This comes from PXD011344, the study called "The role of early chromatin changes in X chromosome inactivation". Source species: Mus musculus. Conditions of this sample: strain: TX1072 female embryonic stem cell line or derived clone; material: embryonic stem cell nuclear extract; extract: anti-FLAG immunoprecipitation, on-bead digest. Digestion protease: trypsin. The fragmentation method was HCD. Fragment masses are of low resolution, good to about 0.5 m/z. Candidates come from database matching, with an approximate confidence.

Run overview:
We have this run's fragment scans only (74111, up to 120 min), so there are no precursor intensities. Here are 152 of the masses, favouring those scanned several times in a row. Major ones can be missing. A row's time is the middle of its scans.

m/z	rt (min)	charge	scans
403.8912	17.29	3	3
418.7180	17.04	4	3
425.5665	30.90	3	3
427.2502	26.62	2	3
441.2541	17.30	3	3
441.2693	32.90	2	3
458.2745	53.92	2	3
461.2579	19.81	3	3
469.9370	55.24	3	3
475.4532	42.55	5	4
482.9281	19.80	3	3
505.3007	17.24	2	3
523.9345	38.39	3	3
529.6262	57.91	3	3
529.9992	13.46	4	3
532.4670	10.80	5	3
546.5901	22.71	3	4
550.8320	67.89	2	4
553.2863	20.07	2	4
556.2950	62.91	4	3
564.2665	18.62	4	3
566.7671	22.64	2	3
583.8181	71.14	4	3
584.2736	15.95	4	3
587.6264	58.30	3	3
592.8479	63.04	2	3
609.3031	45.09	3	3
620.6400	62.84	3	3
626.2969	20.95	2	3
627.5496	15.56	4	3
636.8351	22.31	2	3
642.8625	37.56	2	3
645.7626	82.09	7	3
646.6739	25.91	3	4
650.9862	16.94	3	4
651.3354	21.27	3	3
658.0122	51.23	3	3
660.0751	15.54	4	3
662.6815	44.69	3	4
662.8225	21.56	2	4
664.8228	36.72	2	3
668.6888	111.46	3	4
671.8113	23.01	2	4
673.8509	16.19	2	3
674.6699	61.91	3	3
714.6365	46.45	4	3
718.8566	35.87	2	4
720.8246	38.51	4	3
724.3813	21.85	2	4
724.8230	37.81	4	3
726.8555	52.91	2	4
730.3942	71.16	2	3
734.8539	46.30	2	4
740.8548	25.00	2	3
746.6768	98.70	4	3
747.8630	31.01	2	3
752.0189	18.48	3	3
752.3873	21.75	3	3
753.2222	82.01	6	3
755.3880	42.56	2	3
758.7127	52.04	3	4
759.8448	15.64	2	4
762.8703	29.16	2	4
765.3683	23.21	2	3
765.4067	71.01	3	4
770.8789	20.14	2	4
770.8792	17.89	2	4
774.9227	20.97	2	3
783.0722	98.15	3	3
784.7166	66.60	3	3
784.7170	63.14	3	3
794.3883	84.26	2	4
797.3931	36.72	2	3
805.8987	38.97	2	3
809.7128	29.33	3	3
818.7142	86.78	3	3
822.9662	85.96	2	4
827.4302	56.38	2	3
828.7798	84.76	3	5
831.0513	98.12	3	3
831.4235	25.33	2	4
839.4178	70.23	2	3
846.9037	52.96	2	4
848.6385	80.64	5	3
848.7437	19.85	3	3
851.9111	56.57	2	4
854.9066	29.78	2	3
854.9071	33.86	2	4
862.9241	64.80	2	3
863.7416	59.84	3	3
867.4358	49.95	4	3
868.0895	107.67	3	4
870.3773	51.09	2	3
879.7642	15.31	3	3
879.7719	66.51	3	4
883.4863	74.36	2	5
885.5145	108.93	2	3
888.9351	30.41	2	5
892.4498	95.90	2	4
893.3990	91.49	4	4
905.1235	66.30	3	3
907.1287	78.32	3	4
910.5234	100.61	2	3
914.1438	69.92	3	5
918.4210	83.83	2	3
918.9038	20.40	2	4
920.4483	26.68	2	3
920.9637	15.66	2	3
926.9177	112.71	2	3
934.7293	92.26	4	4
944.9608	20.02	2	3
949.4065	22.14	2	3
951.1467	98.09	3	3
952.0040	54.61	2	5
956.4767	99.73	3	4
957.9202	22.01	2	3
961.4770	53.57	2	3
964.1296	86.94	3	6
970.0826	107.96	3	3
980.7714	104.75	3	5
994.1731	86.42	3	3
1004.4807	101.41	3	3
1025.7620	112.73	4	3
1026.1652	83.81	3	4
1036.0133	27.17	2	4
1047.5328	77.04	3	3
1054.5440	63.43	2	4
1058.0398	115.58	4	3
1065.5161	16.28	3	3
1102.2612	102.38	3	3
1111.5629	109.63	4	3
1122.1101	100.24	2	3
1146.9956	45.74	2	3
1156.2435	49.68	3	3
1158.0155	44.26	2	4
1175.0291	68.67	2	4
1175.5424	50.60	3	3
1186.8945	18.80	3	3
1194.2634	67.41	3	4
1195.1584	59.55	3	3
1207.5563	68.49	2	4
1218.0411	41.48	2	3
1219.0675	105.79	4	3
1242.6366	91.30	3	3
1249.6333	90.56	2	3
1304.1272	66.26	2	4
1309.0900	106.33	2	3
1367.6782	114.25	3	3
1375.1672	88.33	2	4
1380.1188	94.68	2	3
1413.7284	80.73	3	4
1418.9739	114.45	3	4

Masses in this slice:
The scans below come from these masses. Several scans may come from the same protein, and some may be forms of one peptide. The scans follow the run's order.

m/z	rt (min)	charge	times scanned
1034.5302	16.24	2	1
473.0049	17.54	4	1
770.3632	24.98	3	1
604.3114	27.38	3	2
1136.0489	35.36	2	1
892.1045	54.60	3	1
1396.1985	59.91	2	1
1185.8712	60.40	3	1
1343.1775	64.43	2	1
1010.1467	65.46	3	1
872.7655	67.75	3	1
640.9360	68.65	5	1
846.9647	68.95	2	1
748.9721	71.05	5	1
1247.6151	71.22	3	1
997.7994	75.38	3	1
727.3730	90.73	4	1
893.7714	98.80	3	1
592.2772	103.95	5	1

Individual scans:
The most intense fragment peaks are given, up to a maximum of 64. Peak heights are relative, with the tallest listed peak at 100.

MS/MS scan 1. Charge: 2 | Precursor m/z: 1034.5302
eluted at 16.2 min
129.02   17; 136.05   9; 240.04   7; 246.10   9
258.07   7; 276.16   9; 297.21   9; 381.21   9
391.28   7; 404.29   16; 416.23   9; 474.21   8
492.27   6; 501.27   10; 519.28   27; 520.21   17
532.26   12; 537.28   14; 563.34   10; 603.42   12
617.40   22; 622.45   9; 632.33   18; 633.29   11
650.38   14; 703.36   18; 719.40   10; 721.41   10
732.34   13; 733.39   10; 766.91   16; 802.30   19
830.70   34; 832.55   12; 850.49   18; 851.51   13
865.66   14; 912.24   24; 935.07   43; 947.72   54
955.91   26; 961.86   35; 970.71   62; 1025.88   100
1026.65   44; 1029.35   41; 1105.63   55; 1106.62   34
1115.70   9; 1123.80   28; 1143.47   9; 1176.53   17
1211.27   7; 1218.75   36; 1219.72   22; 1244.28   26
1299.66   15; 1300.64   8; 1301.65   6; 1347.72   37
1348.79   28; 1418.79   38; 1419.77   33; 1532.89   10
Putative peptide: TGSYGALAEISASKEAQKEK (confidence 99%)
Assignments: y2 at 276.16, y3 at 404.29, y4 at 532.26, y5 at 603.42, y6 at 732.34, y8 at 947.72, y10 at 1105.63, y11 at 1218.75, y12 at 1347.72, y13 at 1418.79, y15²⁺ at 802.30, y16²⁺ at 830.70, y17²⁺ at 912.24, b3 at 246.10, b6 at 537.28, b7 at 650.38, b8 at 721.41, b9 at 850.49, b19²⁺ at 961.86, y2-H2O at 258.07, b4-H2O at 391.28, b6-H2O at 519.28, b7-H2O at 632.33, b8-H2O at 703.36, b9-H2O at 832.55, a4 at 381.21, a7 at 622.45, p-H2O²⁺ at 1025.88, Imm-Y at 136.05, y10 iso1 at 1106.62, y11 iso1 at 1219.72, y12 iso1 at 1348.79, y13 iso1 at 1419.77

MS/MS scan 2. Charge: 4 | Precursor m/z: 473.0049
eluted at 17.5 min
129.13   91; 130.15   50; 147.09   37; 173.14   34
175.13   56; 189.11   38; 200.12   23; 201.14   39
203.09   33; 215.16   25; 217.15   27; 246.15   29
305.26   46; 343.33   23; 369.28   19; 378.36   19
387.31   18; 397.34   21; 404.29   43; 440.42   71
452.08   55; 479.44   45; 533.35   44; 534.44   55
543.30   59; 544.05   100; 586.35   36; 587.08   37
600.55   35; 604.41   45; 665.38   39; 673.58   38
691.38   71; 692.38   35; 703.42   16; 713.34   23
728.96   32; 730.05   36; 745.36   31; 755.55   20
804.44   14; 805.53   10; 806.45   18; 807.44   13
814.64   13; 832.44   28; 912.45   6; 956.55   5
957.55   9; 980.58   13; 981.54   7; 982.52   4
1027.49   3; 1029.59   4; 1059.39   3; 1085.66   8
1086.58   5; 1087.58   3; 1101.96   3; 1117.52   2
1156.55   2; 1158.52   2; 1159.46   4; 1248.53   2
Putative peptide: KRLAETQEEISAEVSAK (confidence 99%)
Assignments: y1 at 147.09, y3 at 305.26, y4 at 404.29, y5 at 533.35, y6 at 604.41, y7 at 691.38, y8 at 804.44, b8 at 956.55, b9 at 1085.66, b9²⁺ at 543.30, y1-H2O at 129.13, y4-NH3 at 387.31, b9-H2O²⁺ at 534.44, y2-H2O or b3²⁺ at 200.12, y7 iso1 at 692.38, b9 iso1 at 1086.58

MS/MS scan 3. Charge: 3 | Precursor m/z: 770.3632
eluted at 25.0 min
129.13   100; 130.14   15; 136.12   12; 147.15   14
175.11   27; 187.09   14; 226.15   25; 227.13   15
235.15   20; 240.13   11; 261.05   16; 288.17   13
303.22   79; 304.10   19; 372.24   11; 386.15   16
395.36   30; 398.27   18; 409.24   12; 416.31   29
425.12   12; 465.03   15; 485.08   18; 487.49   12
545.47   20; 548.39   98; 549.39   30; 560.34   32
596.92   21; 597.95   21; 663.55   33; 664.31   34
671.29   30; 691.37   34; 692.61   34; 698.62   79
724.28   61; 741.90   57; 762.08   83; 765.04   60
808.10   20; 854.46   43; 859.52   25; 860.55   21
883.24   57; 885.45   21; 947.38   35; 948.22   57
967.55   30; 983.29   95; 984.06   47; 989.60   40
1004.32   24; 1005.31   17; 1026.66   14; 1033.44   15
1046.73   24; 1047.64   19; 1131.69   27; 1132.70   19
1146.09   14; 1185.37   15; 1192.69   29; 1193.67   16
Putative peptide: SEKAEGEEEQPKLYSWDQR (confidence 99%)
Assignments: y1 at 175.11, y2 at 303.22, y5 at 691.37, y6 at 854.46, y7 at 967.55, y8²⁺ at 548.39, y9 at 1192.69, y9²⁺ at 596.92, y14²⁺ at 883.24, y15²⁺ at 947.38, y16²⁺ at 983.29, y17³⁺ at 698.62, b4 at 416.31, b5 at 545.47, b9 at 989.60, b17²⁺ at 1004.32, b4-H2O or y9³⁺ at 398.27, Imm-Y at 136.12, y9 iso1 at 1193.67

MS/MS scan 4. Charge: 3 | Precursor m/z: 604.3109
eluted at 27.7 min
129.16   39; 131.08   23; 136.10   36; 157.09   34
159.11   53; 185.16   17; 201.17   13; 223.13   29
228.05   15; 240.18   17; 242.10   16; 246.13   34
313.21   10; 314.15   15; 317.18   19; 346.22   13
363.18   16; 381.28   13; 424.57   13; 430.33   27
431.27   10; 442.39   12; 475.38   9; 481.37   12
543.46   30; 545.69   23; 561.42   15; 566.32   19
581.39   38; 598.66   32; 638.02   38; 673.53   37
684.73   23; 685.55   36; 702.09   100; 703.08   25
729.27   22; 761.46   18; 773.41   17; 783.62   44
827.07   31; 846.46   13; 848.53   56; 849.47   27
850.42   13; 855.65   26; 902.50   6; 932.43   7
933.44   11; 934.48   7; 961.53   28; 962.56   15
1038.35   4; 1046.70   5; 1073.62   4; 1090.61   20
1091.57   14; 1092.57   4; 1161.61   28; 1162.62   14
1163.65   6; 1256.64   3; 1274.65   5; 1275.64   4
Against scan 1, the neutral mass is about 257.13 Da lighter. Recurring here: scan 1's b3. Shifted by that mass: scan 1's y5 to 346.22 (y3 here), y6 to 475.38 (y4 here), y10 to 848.53 (y8 here), y11 to 961.53 (y9 here), y12 to 1090.61 (y10 here).
Putative peptide: TGSYGALAEISASKEAQK (confidence 99%)
Assignments: y3 at 346.22, y4 at 475.38, y7 at 761.46, y8 at 848.53, y9 at 961.53, y9²⁺ at 481.37, y10 at 1090.61, y11 at 1161.61, y11²⁺ at 581.39, y12 at 1274.65, y12²⁺ at 638.02, y13²⁺ at 673.53, y14²⁺ at 702.09, y15²⁺ at 783.62, y16²⁺ at 827.07, y17²⁺ at 855.65, b2 at 159.11, b3 at 246.13, b12²⁺ at 561.42, y1-H2O at 129.16, y10-NH3 at 1073.62, y12-H2O at 1256.64, y17-H2O²⁺ at 846.46, b3-H2O at 228.05, a2 at 131.08, y7²⁺ or a4 at 381.28, y10²⁺ or y16-H2O³⁺ at 545.69, p-H2O³⁺ at 598.66, Imm-Y at 136.10, y8 iso1 at 849.47, y9 iso1 at 962.56, y10 iso1 at 1091.57, y11 iso1 at 1162.62, y12 iso1 at 1275.64

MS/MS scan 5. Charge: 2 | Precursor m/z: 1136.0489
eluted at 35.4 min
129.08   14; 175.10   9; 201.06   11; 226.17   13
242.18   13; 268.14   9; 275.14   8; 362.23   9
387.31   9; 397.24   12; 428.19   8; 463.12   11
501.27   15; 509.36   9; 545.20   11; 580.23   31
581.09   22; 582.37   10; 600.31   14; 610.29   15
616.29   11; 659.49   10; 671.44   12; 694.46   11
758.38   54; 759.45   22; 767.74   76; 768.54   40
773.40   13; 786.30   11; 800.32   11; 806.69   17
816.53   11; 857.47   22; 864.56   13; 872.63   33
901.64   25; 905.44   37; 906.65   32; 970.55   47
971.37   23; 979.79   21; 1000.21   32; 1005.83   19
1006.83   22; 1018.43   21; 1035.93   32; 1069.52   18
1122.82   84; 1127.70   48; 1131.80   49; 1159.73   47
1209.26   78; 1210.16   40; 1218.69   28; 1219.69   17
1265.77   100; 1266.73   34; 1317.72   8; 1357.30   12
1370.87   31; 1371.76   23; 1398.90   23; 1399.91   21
Putative peptide: EAIQCVDNNQSVLVSAHTSAGK (confidence 90%)
Assignments: y3 at 275.14, y4 at 362.23, y5 at 463.12, y6 at 600.31, y7 at 671.44, y8 at 758.38, y9 at 857.47, y10 at 970.55, y11 at 1069.52, y14 at 1398.90, y19²⁺ at 979.79, y20²⁺ at 1035.93, b2 at 201.06, b5 at 545.20, y1-H2O at 129.08, y6-H2O at 582.37, a6 at 616.29, y10 iso1 at 971.37, y14 iso1 at 1399.91

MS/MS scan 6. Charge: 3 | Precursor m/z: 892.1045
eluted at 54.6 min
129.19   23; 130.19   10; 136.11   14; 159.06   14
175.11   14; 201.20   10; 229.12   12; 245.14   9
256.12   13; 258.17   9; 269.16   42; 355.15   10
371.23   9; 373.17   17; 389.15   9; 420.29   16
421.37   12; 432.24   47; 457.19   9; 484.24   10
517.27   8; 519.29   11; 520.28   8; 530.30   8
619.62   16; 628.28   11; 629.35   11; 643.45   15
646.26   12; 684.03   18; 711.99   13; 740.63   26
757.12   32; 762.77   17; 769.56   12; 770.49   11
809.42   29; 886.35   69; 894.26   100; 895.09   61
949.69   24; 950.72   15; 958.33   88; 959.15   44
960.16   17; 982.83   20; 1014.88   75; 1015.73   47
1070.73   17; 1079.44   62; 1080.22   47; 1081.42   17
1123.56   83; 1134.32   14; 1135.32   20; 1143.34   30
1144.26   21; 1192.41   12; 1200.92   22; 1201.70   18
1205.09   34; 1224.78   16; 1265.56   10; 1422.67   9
Putative peptide: GSEDQELQGLHLERN(deam)PAVYNFTR (confidence 70%); or GSEDQELQGLHLERNPAVYNFTR picked at isotope +1 (confidence 10%); or GSEDQELQ(deam)GLHLERNPAVYNFTR (confidence 5%)
Assignments, assuming the first: y1 at 175.11, y4²⁺ at 269.16, y8²⁺ at 484.24, y13²⁺ at 809.42, y16²⁺ at 958.33, y17²⁺ at 1014.88, y18²⁺ at 1079.44, y19²⁺ at 1143.34, y20²⁺ at 1200.92, y21²⁺ at 1265.56, b4 at 389.15, b5 at 517.27, b6 at 646.26, y2-H2O at 258.17, y4-H2O at 519.29, y18-H2O²⁺ at 1070.73, b3-H2O at 256.12, b6-H2O at 628.28, y15²⁺ or b16-H2O²⁺ at 894.26, p-H2O³⁺ at 886.35, Imm-Y at 136.11

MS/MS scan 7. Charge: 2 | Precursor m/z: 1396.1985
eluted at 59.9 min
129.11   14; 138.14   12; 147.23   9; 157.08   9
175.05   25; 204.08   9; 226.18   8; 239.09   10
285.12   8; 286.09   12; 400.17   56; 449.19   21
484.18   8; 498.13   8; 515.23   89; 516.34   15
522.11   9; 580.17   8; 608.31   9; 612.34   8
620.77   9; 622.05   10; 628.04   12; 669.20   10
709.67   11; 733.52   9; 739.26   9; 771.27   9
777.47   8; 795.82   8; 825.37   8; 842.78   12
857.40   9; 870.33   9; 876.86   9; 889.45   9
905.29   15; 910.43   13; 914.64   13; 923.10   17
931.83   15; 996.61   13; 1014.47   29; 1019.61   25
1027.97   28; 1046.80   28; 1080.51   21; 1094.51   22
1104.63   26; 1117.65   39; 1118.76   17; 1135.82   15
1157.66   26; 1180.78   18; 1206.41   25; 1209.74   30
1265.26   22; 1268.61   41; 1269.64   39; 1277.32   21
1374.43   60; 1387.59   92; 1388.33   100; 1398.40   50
Putative peptide: RQDDLISCSVPSTTSTPTVTSAAGLQR (confidence 90%)
Assignments: y1 at 175.05, b2 at 285.12, b3 at 400.17, b4 at 515.23, b10 at 1117.65, y1-H2O at 157.08, y2-NH3 at 286.09, b4-NH3 at 498.13, a1 at 129.11, p-H2O²⁺ at 1387.59, b4 iso1 at 516.34, b10 iso1 at 1118.76

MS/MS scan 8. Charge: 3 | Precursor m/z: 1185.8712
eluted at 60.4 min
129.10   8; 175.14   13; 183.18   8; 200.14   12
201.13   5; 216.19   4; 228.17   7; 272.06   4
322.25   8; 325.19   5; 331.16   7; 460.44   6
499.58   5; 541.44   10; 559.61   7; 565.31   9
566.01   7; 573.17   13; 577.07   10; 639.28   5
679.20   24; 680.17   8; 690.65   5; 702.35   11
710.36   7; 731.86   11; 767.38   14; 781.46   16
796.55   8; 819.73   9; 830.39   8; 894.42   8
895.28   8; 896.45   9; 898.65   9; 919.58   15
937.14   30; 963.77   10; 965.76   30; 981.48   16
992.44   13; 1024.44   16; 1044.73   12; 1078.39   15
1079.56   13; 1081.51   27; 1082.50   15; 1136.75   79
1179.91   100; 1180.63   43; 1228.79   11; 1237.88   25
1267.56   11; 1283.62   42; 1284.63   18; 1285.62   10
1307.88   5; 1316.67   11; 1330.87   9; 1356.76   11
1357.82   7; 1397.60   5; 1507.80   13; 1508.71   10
Putative peptide: unassigned

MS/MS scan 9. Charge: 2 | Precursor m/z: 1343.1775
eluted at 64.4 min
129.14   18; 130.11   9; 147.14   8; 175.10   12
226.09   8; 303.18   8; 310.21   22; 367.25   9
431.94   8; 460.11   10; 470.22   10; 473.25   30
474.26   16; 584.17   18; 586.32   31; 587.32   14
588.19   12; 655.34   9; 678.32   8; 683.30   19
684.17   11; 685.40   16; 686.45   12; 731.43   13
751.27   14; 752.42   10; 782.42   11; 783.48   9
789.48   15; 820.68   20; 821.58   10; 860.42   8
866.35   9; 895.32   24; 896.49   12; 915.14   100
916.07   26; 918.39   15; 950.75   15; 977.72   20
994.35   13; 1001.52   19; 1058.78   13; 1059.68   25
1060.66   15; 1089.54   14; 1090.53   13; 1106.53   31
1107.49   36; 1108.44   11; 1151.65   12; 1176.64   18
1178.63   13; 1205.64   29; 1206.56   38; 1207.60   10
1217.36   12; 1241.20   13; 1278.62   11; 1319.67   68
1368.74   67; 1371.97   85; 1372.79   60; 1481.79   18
Putative peptide: NSEEQYNKIVIPNEENVVIYYK (confidence 99%)
Assignments: y1 at 147.14, y2 at 310.21, y3 at 473.25, y4 at 586.32, y5 at 685.40, b4 at 460.11, b6 at 751.27, b9 at 1106.53, b10 at 1205.64, b19²⁺ at 1107.49, y1-H2O at 129.14, b9-NH3 at 1089.54, a3 at 303.18, y4 iso1 at 587.32

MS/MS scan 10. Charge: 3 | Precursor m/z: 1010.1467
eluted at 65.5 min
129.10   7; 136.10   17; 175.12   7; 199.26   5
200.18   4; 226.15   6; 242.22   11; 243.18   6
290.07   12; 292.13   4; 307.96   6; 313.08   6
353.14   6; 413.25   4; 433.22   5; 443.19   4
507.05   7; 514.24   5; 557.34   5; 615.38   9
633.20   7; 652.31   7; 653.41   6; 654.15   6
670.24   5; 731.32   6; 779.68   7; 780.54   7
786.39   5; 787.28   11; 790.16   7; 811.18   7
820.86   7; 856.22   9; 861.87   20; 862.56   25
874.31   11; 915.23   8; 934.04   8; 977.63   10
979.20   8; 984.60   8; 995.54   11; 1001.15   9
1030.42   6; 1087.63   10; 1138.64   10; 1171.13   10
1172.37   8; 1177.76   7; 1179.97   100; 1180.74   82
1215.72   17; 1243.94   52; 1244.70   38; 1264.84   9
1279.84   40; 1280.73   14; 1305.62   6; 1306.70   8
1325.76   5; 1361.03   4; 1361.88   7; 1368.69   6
Putative peptide: GSYYAGAPSGQTELSQ(deam)ERQNLFTGYFR (confidence 50%); or GSYYAGAPSGQTELSQERQN(deam)LFTGYFR (confidence 10%); or GSYYAGAPSGQTELSQERQ(deam)NLFTGYFR (confidence 10%); or GSYYAGAPSGQTELSQERQNLFTGYFR picked at isotope +1 (confidence 5%)
Assignments, assuming the first: y1 at 175.12, y12²⁺ at 780.54, y16²⁺ at 995.54, y20²⁺ at 1179.97, y20³⁺ at 787.28, y21²⁺ at 1215.72, y23²⁺ at 1279.84, y24²⁺ at 1361.03, b3 at 307.96, b7 at 670.24, y20-H2O²⁺ at 1171.13, b3-H2O at 290.07, b7-H2O at 652.31, a5 at 514.24, b23²⁺ or y22²⁺ at 1243.94, Imm-Y at 136.10

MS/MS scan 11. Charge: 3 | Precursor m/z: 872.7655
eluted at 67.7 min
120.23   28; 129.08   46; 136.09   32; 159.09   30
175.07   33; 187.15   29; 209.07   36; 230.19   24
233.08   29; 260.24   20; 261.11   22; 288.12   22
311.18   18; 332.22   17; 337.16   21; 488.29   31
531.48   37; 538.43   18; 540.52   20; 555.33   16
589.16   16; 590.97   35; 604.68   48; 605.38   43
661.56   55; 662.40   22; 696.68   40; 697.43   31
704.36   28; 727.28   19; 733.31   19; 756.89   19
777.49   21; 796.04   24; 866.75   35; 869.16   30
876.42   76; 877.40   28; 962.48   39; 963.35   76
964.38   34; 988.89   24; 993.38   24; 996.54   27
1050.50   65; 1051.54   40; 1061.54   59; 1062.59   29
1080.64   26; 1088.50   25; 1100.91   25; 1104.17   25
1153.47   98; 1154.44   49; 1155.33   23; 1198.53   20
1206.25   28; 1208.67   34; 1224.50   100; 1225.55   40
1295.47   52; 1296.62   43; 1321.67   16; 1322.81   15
Putative peptide: TKVKFDDGAVFLAACSSGDTDEVLK (confidence 99%)
Assignments: y2 at 260.24, y4 at 488.29, y6 at 704.36, y8 at 876.42, y9 at 963.35, y10 at 1050.50, y11 at 1153.47, y12 at 1224.50, y13 at 1295.47, y21²⁺ at 1080.64, b2 at 230.19, b9 at 962.48, b10 at 1061.54, b10²⁺ at 531.48, b11 at 1208.67, b12 at 1321.67, b12²⁺ at 661.56, b13²⁺ at 696.68, y1-H2O at 129.08, b3-H2O at 311.18, p-H2O³⁺ at 866.75, y8 iso1 at 877.40, y9 iso1 at 964.38, y10 iso1 at 1051.54, b10 iso1 at 1062.59, y11 iso1 at 1154.44, y12 iso1 at 1225.55, y13 iso1 at 1296.62, b12 iso1 at 1322.81

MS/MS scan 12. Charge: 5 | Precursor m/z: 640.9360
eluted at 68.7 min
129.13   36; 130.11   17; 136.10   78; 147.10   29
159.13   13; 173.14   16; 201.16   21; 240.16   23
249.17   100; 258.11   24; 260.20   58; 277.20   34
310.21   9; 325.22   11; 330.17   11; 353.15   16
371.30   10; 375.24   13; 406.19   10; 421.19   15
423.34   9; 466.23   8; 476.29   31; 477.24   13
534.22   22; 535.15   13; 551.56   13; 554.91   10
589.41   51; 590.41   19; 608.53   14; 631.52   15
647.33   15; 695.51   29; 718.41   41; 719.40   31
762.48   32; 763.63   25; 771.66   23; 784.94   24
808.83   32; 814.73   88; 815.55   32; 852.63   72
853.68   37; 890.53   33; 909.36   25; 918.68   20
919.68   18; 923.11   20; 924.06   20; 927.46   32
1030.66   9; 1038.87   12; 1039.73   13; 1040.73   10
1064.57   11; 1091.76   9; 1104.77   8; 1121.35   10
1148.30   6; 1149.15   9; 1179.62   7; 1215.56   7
Putative peptide: LYEQILAENEKLKAQLHDTNMELTDLK (confidence 99%)
Assignments: y1 at 147.10, y2 at 260.20, y3 at 375.24, y4 at 476.29, y5 at 589.41, y6 at 718.41, y9 at 1064.57, y10 at 1179.62, y19²⁺ at 1121.35, b2 at 277.20, b3 at 406.19, b4 at 534.22, b5 at 647.33, b23³⁺ at 909.36, y1-H2O at 129.13, a2 at 249.17, y21³⁺ or y14²⁺ at 814.73, Imm-Y at 136.10, y4 iso1 at 477.24, y5 iso1 at 590.41

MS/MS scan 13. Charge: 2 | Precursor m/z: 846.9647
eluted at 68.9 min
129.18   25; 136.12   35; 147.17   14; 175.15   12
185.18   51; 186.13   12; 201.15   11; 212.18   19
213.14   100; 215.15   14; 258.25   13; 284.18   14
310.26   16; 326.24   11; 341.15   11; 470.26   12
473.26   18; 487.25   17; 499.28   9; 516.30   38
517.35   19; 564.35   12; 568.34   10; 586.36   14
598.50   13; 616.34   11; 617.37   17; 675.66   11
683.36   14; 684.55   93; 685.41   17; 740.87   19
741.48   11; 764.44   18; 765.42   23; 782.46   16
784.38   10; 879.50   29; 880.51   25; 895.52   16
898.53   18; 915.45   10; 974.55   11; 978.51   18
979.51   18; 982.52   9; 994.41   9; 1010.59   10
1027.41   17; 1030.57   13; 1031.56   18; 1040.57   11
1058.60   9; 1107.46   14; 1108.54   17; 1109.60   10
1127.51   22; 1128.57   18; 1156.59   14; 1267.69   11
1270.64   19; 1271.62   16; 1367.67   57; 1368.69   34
Against scan 9, this peptide measures about 992.43 Da lighter. Shared peaks include scan 9's y1, y2, y3, y4 and y5. Shifted by that mass: that scan's b10 to 213.14 (b2 here).
Putative peptide: IVIPNEENVVIYYK (confidence 99%)
Assignments: y1 at 147.17, y2 at 310.26, y3 at 473.26, y4 at 586.36, y5 at 685.41, y6 at 784.38, y7 at 898.53, y8 at 1027.41, y9 at 1156.59, y10 at 1270.64, y11 at 1367.67, y11²⁺ at 684.55, y12²⁺ at 740.87, b2 at 213.14, b3 at 326.24, y1-H2O at 129.18, y4-H2O at 568.34, a2 at 185.18, Imm-Y at 136.12, y10 iso1 at 1271.62, y11 iso1 at 1368.69

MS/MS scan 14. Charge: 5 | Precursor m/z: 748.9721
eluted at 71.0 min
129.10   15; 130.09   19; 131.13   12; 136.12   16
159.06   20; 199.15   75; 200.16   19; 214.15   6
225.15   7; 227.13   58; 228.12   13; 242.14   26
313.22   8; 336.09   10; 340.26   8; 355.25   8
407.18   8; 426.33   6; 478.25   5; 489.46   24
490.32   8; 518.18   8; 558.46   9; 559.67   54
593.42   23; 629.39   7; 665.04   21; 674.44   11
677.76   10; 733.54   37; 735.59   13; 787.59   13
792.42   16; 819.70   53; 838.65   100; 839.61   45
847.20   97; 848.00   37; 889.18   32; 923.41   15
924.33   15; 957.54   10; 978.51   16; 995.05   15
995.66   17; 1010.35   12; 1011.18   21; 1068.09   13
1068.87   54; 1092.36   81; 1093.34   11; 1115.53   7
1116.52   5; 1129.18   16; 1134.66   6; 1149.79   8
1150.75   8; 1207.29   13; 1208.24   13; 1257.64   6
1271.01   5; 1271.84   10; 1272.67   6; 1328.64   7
Putative peptide: LLIQAGYDVNIKDYDGWTPLHAAAHWGKEEACR (confidence 99%)
Assignments: y4 at 478.25, y6 at 735.59, y7 at 792.42, y8 at 978.51, y9 at 1115.53, y9²⁺ at 558.46, y11 at 1257.64, y11²⁺ at 629.39, y12 at 1328.64, y13²⁺ at 733.54, y15²⁺ at 838.65, y16²⁺ at 889.18, y18²⁺ at 1010.35, y19²⁺ at 1068.09, y20²⁺ at 1149.79, y22²⁺ at 1271.01, y26³⁺ at 995.05, y30³⁺ at 1134.66, b2 at 227.13, b3 at 340.26, a2 at 199.15, b12²⁺ or y12²⁺ at 665.04, y21²⁺ or b21²⁺ at 1207.29, Imm-Y at 136.12, Imm-W at 159.06, y9 iso1 at 1116.52

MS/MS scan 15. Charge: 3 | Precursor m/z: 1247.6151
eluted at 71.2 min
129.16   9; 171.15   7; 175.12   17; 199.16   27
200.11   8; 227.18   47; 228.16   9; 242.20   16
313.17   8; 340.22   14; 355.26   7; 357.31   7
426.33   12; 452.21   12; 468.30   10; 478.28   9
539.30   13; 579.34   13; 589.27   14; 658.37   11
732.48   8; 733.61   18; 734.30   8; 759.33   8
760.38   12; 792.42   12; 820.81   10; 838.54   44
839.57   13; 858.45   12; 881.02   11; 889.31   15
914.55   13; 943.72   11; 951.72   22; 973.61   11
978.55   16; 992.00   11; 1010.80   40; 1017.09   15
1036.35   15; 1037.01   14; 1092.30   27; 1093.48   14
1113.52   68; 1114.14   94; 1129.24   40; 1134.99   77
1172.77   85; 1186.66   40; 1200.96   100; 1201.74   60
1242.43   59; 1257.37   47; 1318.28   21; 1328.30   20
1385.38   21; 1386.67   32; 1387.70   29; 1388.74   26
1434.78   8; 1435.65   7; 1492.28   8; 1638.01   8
The same neutral mass as scan 14, at another charge and at about the same time. Recurring here: that scan's y7, y8, y11, y13²⁺, y15²⁺, y16²⁺, y18²⁺ and y30³⁺.
Putative peptide: LLIQAGYDVNIKDYDGWTPLHAAAHWGKEEACR (confidence 99%)
Assignments: y1 at 175.12, y4 at 478.28, y7 at 792.42, y8 at 978.55, y10 at 1186.66, y11 at 1257.37, y13²⁺ at 733.61, y15²⁺ at 838.54, y16²⁺ at 889.31, y18²⁺ at 1010.80, y30³⁺ at 1134.99, b2 at 227.18, b3 at 340.22, b4 at 468.30, b5 at 539.30, b7 at 759.33, b9 at 973.61, b22²⁺ at 1242.43, y5-H2O at 589.27, b6-NH3 at 579.34, b16-H2O²⁺ at 881.02, a2 at 199.16

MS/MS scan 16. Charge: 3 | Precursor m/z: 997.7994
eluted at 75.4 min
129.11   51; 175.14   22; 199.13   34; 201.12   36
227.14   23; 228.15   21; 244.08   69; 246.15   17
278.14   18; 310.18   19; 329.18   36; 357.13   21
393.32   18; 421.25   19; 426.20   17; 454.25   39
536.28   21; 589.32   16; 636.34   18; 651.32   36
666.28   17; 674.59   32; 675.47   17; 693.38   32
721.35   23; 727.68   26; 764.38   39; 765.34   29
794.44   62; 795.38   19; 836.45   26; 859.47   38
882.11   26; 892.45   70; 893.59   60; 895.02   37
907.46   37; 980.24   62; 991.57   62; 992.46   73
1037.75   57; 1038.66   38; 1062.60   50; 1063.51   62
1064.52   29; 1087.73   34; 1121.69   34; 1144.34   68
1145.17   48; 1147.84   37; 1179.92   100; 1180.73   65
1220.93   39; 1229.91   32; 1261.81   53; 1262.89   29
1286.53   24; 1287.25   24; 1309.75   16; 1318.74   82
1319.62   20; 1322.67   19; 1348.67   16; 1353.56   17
Putative peptide: GADINYANVDGLTALHQACIDDNVDM(ox)VK (confidence 90%)
Assignments: y2 at 246.15, y3 at 393.32, y6 at 721.35, y7 at 836.45, y16²⁺ at 895.02, y18²⁺ at 980.24, y19²⁺ at 1037.75, y21²⁺ at 1144.34, y22²⁺ at 1179.92, b2 at 129.11, b3 at 244.08, b4 at 357.13, y5-H2O at 589.32, y12-H2O at 1348.67, b13-H2O at 1286.53

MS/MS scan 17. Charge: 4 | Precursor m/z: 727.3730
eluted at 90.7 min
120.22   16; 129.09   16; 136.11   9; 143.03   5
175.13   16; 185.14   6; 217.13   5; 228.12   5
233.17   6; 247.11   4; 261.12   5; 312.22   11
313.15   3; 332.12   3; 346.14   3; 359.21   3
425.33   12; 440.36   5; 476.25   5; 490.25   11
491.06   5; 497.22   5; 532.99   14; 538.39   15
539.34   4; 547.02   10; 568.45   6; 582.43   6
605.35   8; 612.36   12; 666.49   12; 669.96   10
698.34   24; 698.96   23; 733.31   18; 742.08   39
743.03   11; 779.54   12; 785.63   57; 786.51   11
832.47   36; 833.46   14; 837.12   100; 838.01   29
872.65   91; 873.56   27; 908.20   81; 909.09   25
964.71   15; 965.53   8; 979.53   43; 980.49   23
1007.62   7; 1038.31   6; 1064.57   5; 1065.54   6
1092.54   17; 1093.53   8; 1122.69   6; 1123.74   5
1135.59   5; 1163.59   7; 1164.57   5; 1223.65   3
Putative peptide: VKFDDGAVFLAACSSGDTDEVLKLLHR (confidence 99%)
Assignments: y1 at 175.13, y2 at 312.22, y3 at 425.33, y4 at 538.39, y5 at 666.49, y6 at 779.54, y8 at 1007.62, y9 at 1122.69, y10 at 1223.65, y10²⁺ at 612.36, y12²⁺ at 698.34, y13²⁺ at 742.08, y14²⁺ at 785.63, y15²⁺ at 837.12, y16²⁺ at 872.65, y17²⁺ at 908.20, y18²⁺ at 964.71, y19²⁺ at 1038.31, b2 at 228.12, b4 at 490.25, b5 at 605.35, b7 at 733.31, b8 at 832.47, b9 at 979.53, b10 at 1092.54, b10²⁺ at 547.02, b11 at 1163.59, Imm-F at 120.22, y4 iso1 at 539.34, b8 iso1 at 833.46, b9 iso1 at 980.49, b10 iso1 at 1093.53, y9 iso1 at 1123.74, b11 iso1 at 1164.57

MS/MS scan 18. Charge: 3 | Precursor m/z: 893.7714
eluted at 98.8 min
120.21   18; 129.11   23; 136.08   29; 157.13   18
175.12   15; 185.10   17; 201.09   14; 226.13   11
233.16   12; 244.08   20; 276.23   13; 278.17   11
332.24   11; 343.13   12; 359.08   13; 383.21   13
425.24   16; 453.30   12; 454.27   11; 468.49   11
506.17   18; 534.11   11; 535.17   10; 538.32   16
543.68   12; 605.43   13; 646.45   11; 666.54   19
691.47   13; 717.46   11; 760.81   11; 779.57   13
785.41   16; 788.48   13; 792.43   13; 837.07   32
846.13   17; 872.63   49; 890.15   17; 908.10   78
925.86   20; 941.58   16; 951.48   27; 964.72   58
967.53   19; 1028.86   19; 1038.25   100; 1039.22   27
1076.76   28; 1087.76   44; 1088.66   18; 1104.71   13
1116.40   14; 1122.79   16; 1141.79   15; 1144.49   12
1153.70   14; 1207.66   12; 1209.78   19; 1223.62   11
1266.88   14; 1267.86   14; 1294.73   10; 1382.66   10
Compared with scan 17, the neutral mass is about 227.17 Da lighter. Shared peaks include scan 17's y5, y9, y10, y14²⁺, y16²⁺, y17²⁺, y18²⁺ and y19²⁺. Shifted by that mass: scan 17's b7 to 506.17 (b5 here), b8 to 605.43 (b6 here).
Putative peptide: FDDGAVFLAACSSGDTDEVLKLLHR (confidence 99%)
Assignments: y1 at 175.12, y3 at 425.24, y4 at 538.32, y5 at 666.54, y9 at 1122.79, y10 at 1223.62, y14²⁺ at 785.41, y16²⁺ at 872.63, y17²⁺ at 908.10, y18²⁺ at 964.72, y19²⁺ at 1038.25, y20²⁺ at 1087.76, y24²⁺ at 1266.88, b5 at 506.17, b6 at 605.43, y9-H2O at 1104.71, y6 or b16²⁺ at 779.57, y15²⁺ or b17²⁺ at 837.07

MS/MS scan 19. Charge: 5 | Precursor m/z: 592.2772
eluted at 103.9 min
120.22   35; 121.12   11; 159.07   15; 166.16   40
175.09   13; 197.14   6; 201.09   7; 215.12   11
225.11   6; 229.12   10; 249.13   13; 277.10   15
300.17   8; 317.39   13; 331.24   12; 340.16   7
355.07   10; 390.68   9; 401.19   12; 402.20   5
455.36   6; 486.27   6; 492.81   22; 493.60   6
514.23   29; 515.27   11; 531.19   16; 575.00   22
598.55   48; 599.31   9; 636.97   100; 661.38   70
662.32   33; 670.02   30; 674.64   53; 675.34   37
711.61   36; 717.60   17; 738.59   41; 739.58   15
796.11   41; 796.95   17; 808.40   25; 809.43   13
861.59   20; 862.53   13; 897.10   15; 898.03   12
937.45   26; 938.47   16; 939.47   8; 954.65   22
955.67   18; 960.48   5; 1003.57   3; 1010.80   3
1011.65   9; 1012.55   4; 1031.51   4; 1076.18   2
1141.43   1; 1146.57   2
Putative peptide: ERDLFFELDAMDHLESFIAECDRR (confidence 99%)
Assignments: y1 at 175.09, y2 at 331.24, y2²⁺ at 166.16, y11²⁺ at 670.02, y12²⁺ at 738.59, y12³⁺ at 492.81, y13²⁺ at 796.11, y14²⁺ at 861.59, y15²⁺ at 897.10, y15³⁺ at 598.55, y16²⁺ at 954.65, y16³⁺ at 636.97, y17²⁺ at 1010.80, y17³⁺ at 674.64, y18³⁺ at 717.60, b3 at 401.19, b3²⁺ at 201.09, b4 at 514.23, b5 at 661.38, b6 at 808.40, b7 at 937.45, a4 at 486.27, y13³⁺ or y4-H2O at 531.19, Imm-F at 120.22, b3 iso1 at 402.20, b4 iso1 at 515.27, b5 iso1 at 662.32, b6 iso1 at 809.43, b7 iso1 at 938.47

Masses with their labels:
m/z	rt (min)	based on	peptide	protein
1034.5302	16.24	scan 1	TGSYGALAEISASKEAQKEK	Ppp1r12a
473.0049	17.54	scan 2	KRLAETQEEISAEVSAK	Luc7l
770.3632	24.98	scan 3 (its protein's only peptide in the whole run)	SEKAEGEEEQPKLYSWDQR	Rp2 (rests on one peptide)
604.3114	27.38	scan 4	TGSYGALAEISASKEAQK	Ppp1r12a
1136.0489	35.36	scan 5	EAIQCVDNNQSVLVSAHTSAGK	Mtrex
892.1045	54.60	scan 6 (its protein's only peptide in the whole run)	GSEDQELQGLHLERN(deam)PAVYNFTR (uncertain)	Myo1g (rests on one peptide)
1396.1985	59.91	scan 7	RQDDLISCSVPSTTSTPTVTSAAGLQR	Ppp1r12a
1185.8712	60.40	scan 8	no label	-
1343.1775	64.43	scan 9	NSEEQYNKIVIPNEENVVIYYK	Mtrex
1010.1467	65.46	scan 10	GSYYAGAPSGQTELSQ(deam)ERQNLFTGYFR (only a guess)	Ahdc1, if the peptide is right
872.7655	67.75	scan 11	TKVKFDDGAVFLAACSSGDTDEVLK	Ppp1r12a
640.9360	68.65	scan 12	LYEQILAENEKLKAQLHDTNMELTDLK	Ppp1r12a
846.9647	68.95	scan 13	IVIPNEENVVIYYK	Mtrex
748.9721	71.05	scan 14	LLIQAGYDVNIKDYDGWTPLHAAAHWGKEEACR	Ppp1r12a
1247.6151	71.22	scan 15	LLIQAGYDVNIKDYDGWTPLHAAAHWGKEEACR	Ppp1r12a
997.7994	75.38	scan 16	GADINYANVDGLTALHQACIDDNVDM(ox)VK	Ppp1r12a
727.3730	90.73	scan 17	VKFDDGAVFLAACSSGDTDEVLKLLHR	Ppp1r12a
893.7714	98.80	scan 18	FDDGAVFLAACSSGDTDEVLKLLHR	Ppp1r12a
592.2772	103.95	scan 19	ERDLFFELDAMDHLESFIAECDRR	Luc7l

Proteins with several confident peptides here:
- Scans 1, 4, 7, 11, 12, 14, 15, 16, 17 and 18: 9 peptides of Protein phosphatase 1 regulatory subunit 12A (Ppp1r12a, Q9DBR7). These scans cover residues 34-90, 217-249, 443-462, 558-584 and 934-960 of its 1029 residues.
- Scans 2 and 19: 2 peptides of Putative RNA-binding protein Luc7-like 1 (Luc7l, Q9CYI4). These scans cover residues 77-100 and 106-122 of its 371 residues.
- Scans 5, 9 and 13: 3 peptides of Exosome RNA helicase MTR4 (Mtrex, Q9CZU3). These scans cover residues 144-165 and 605-626 of its 1040 residues.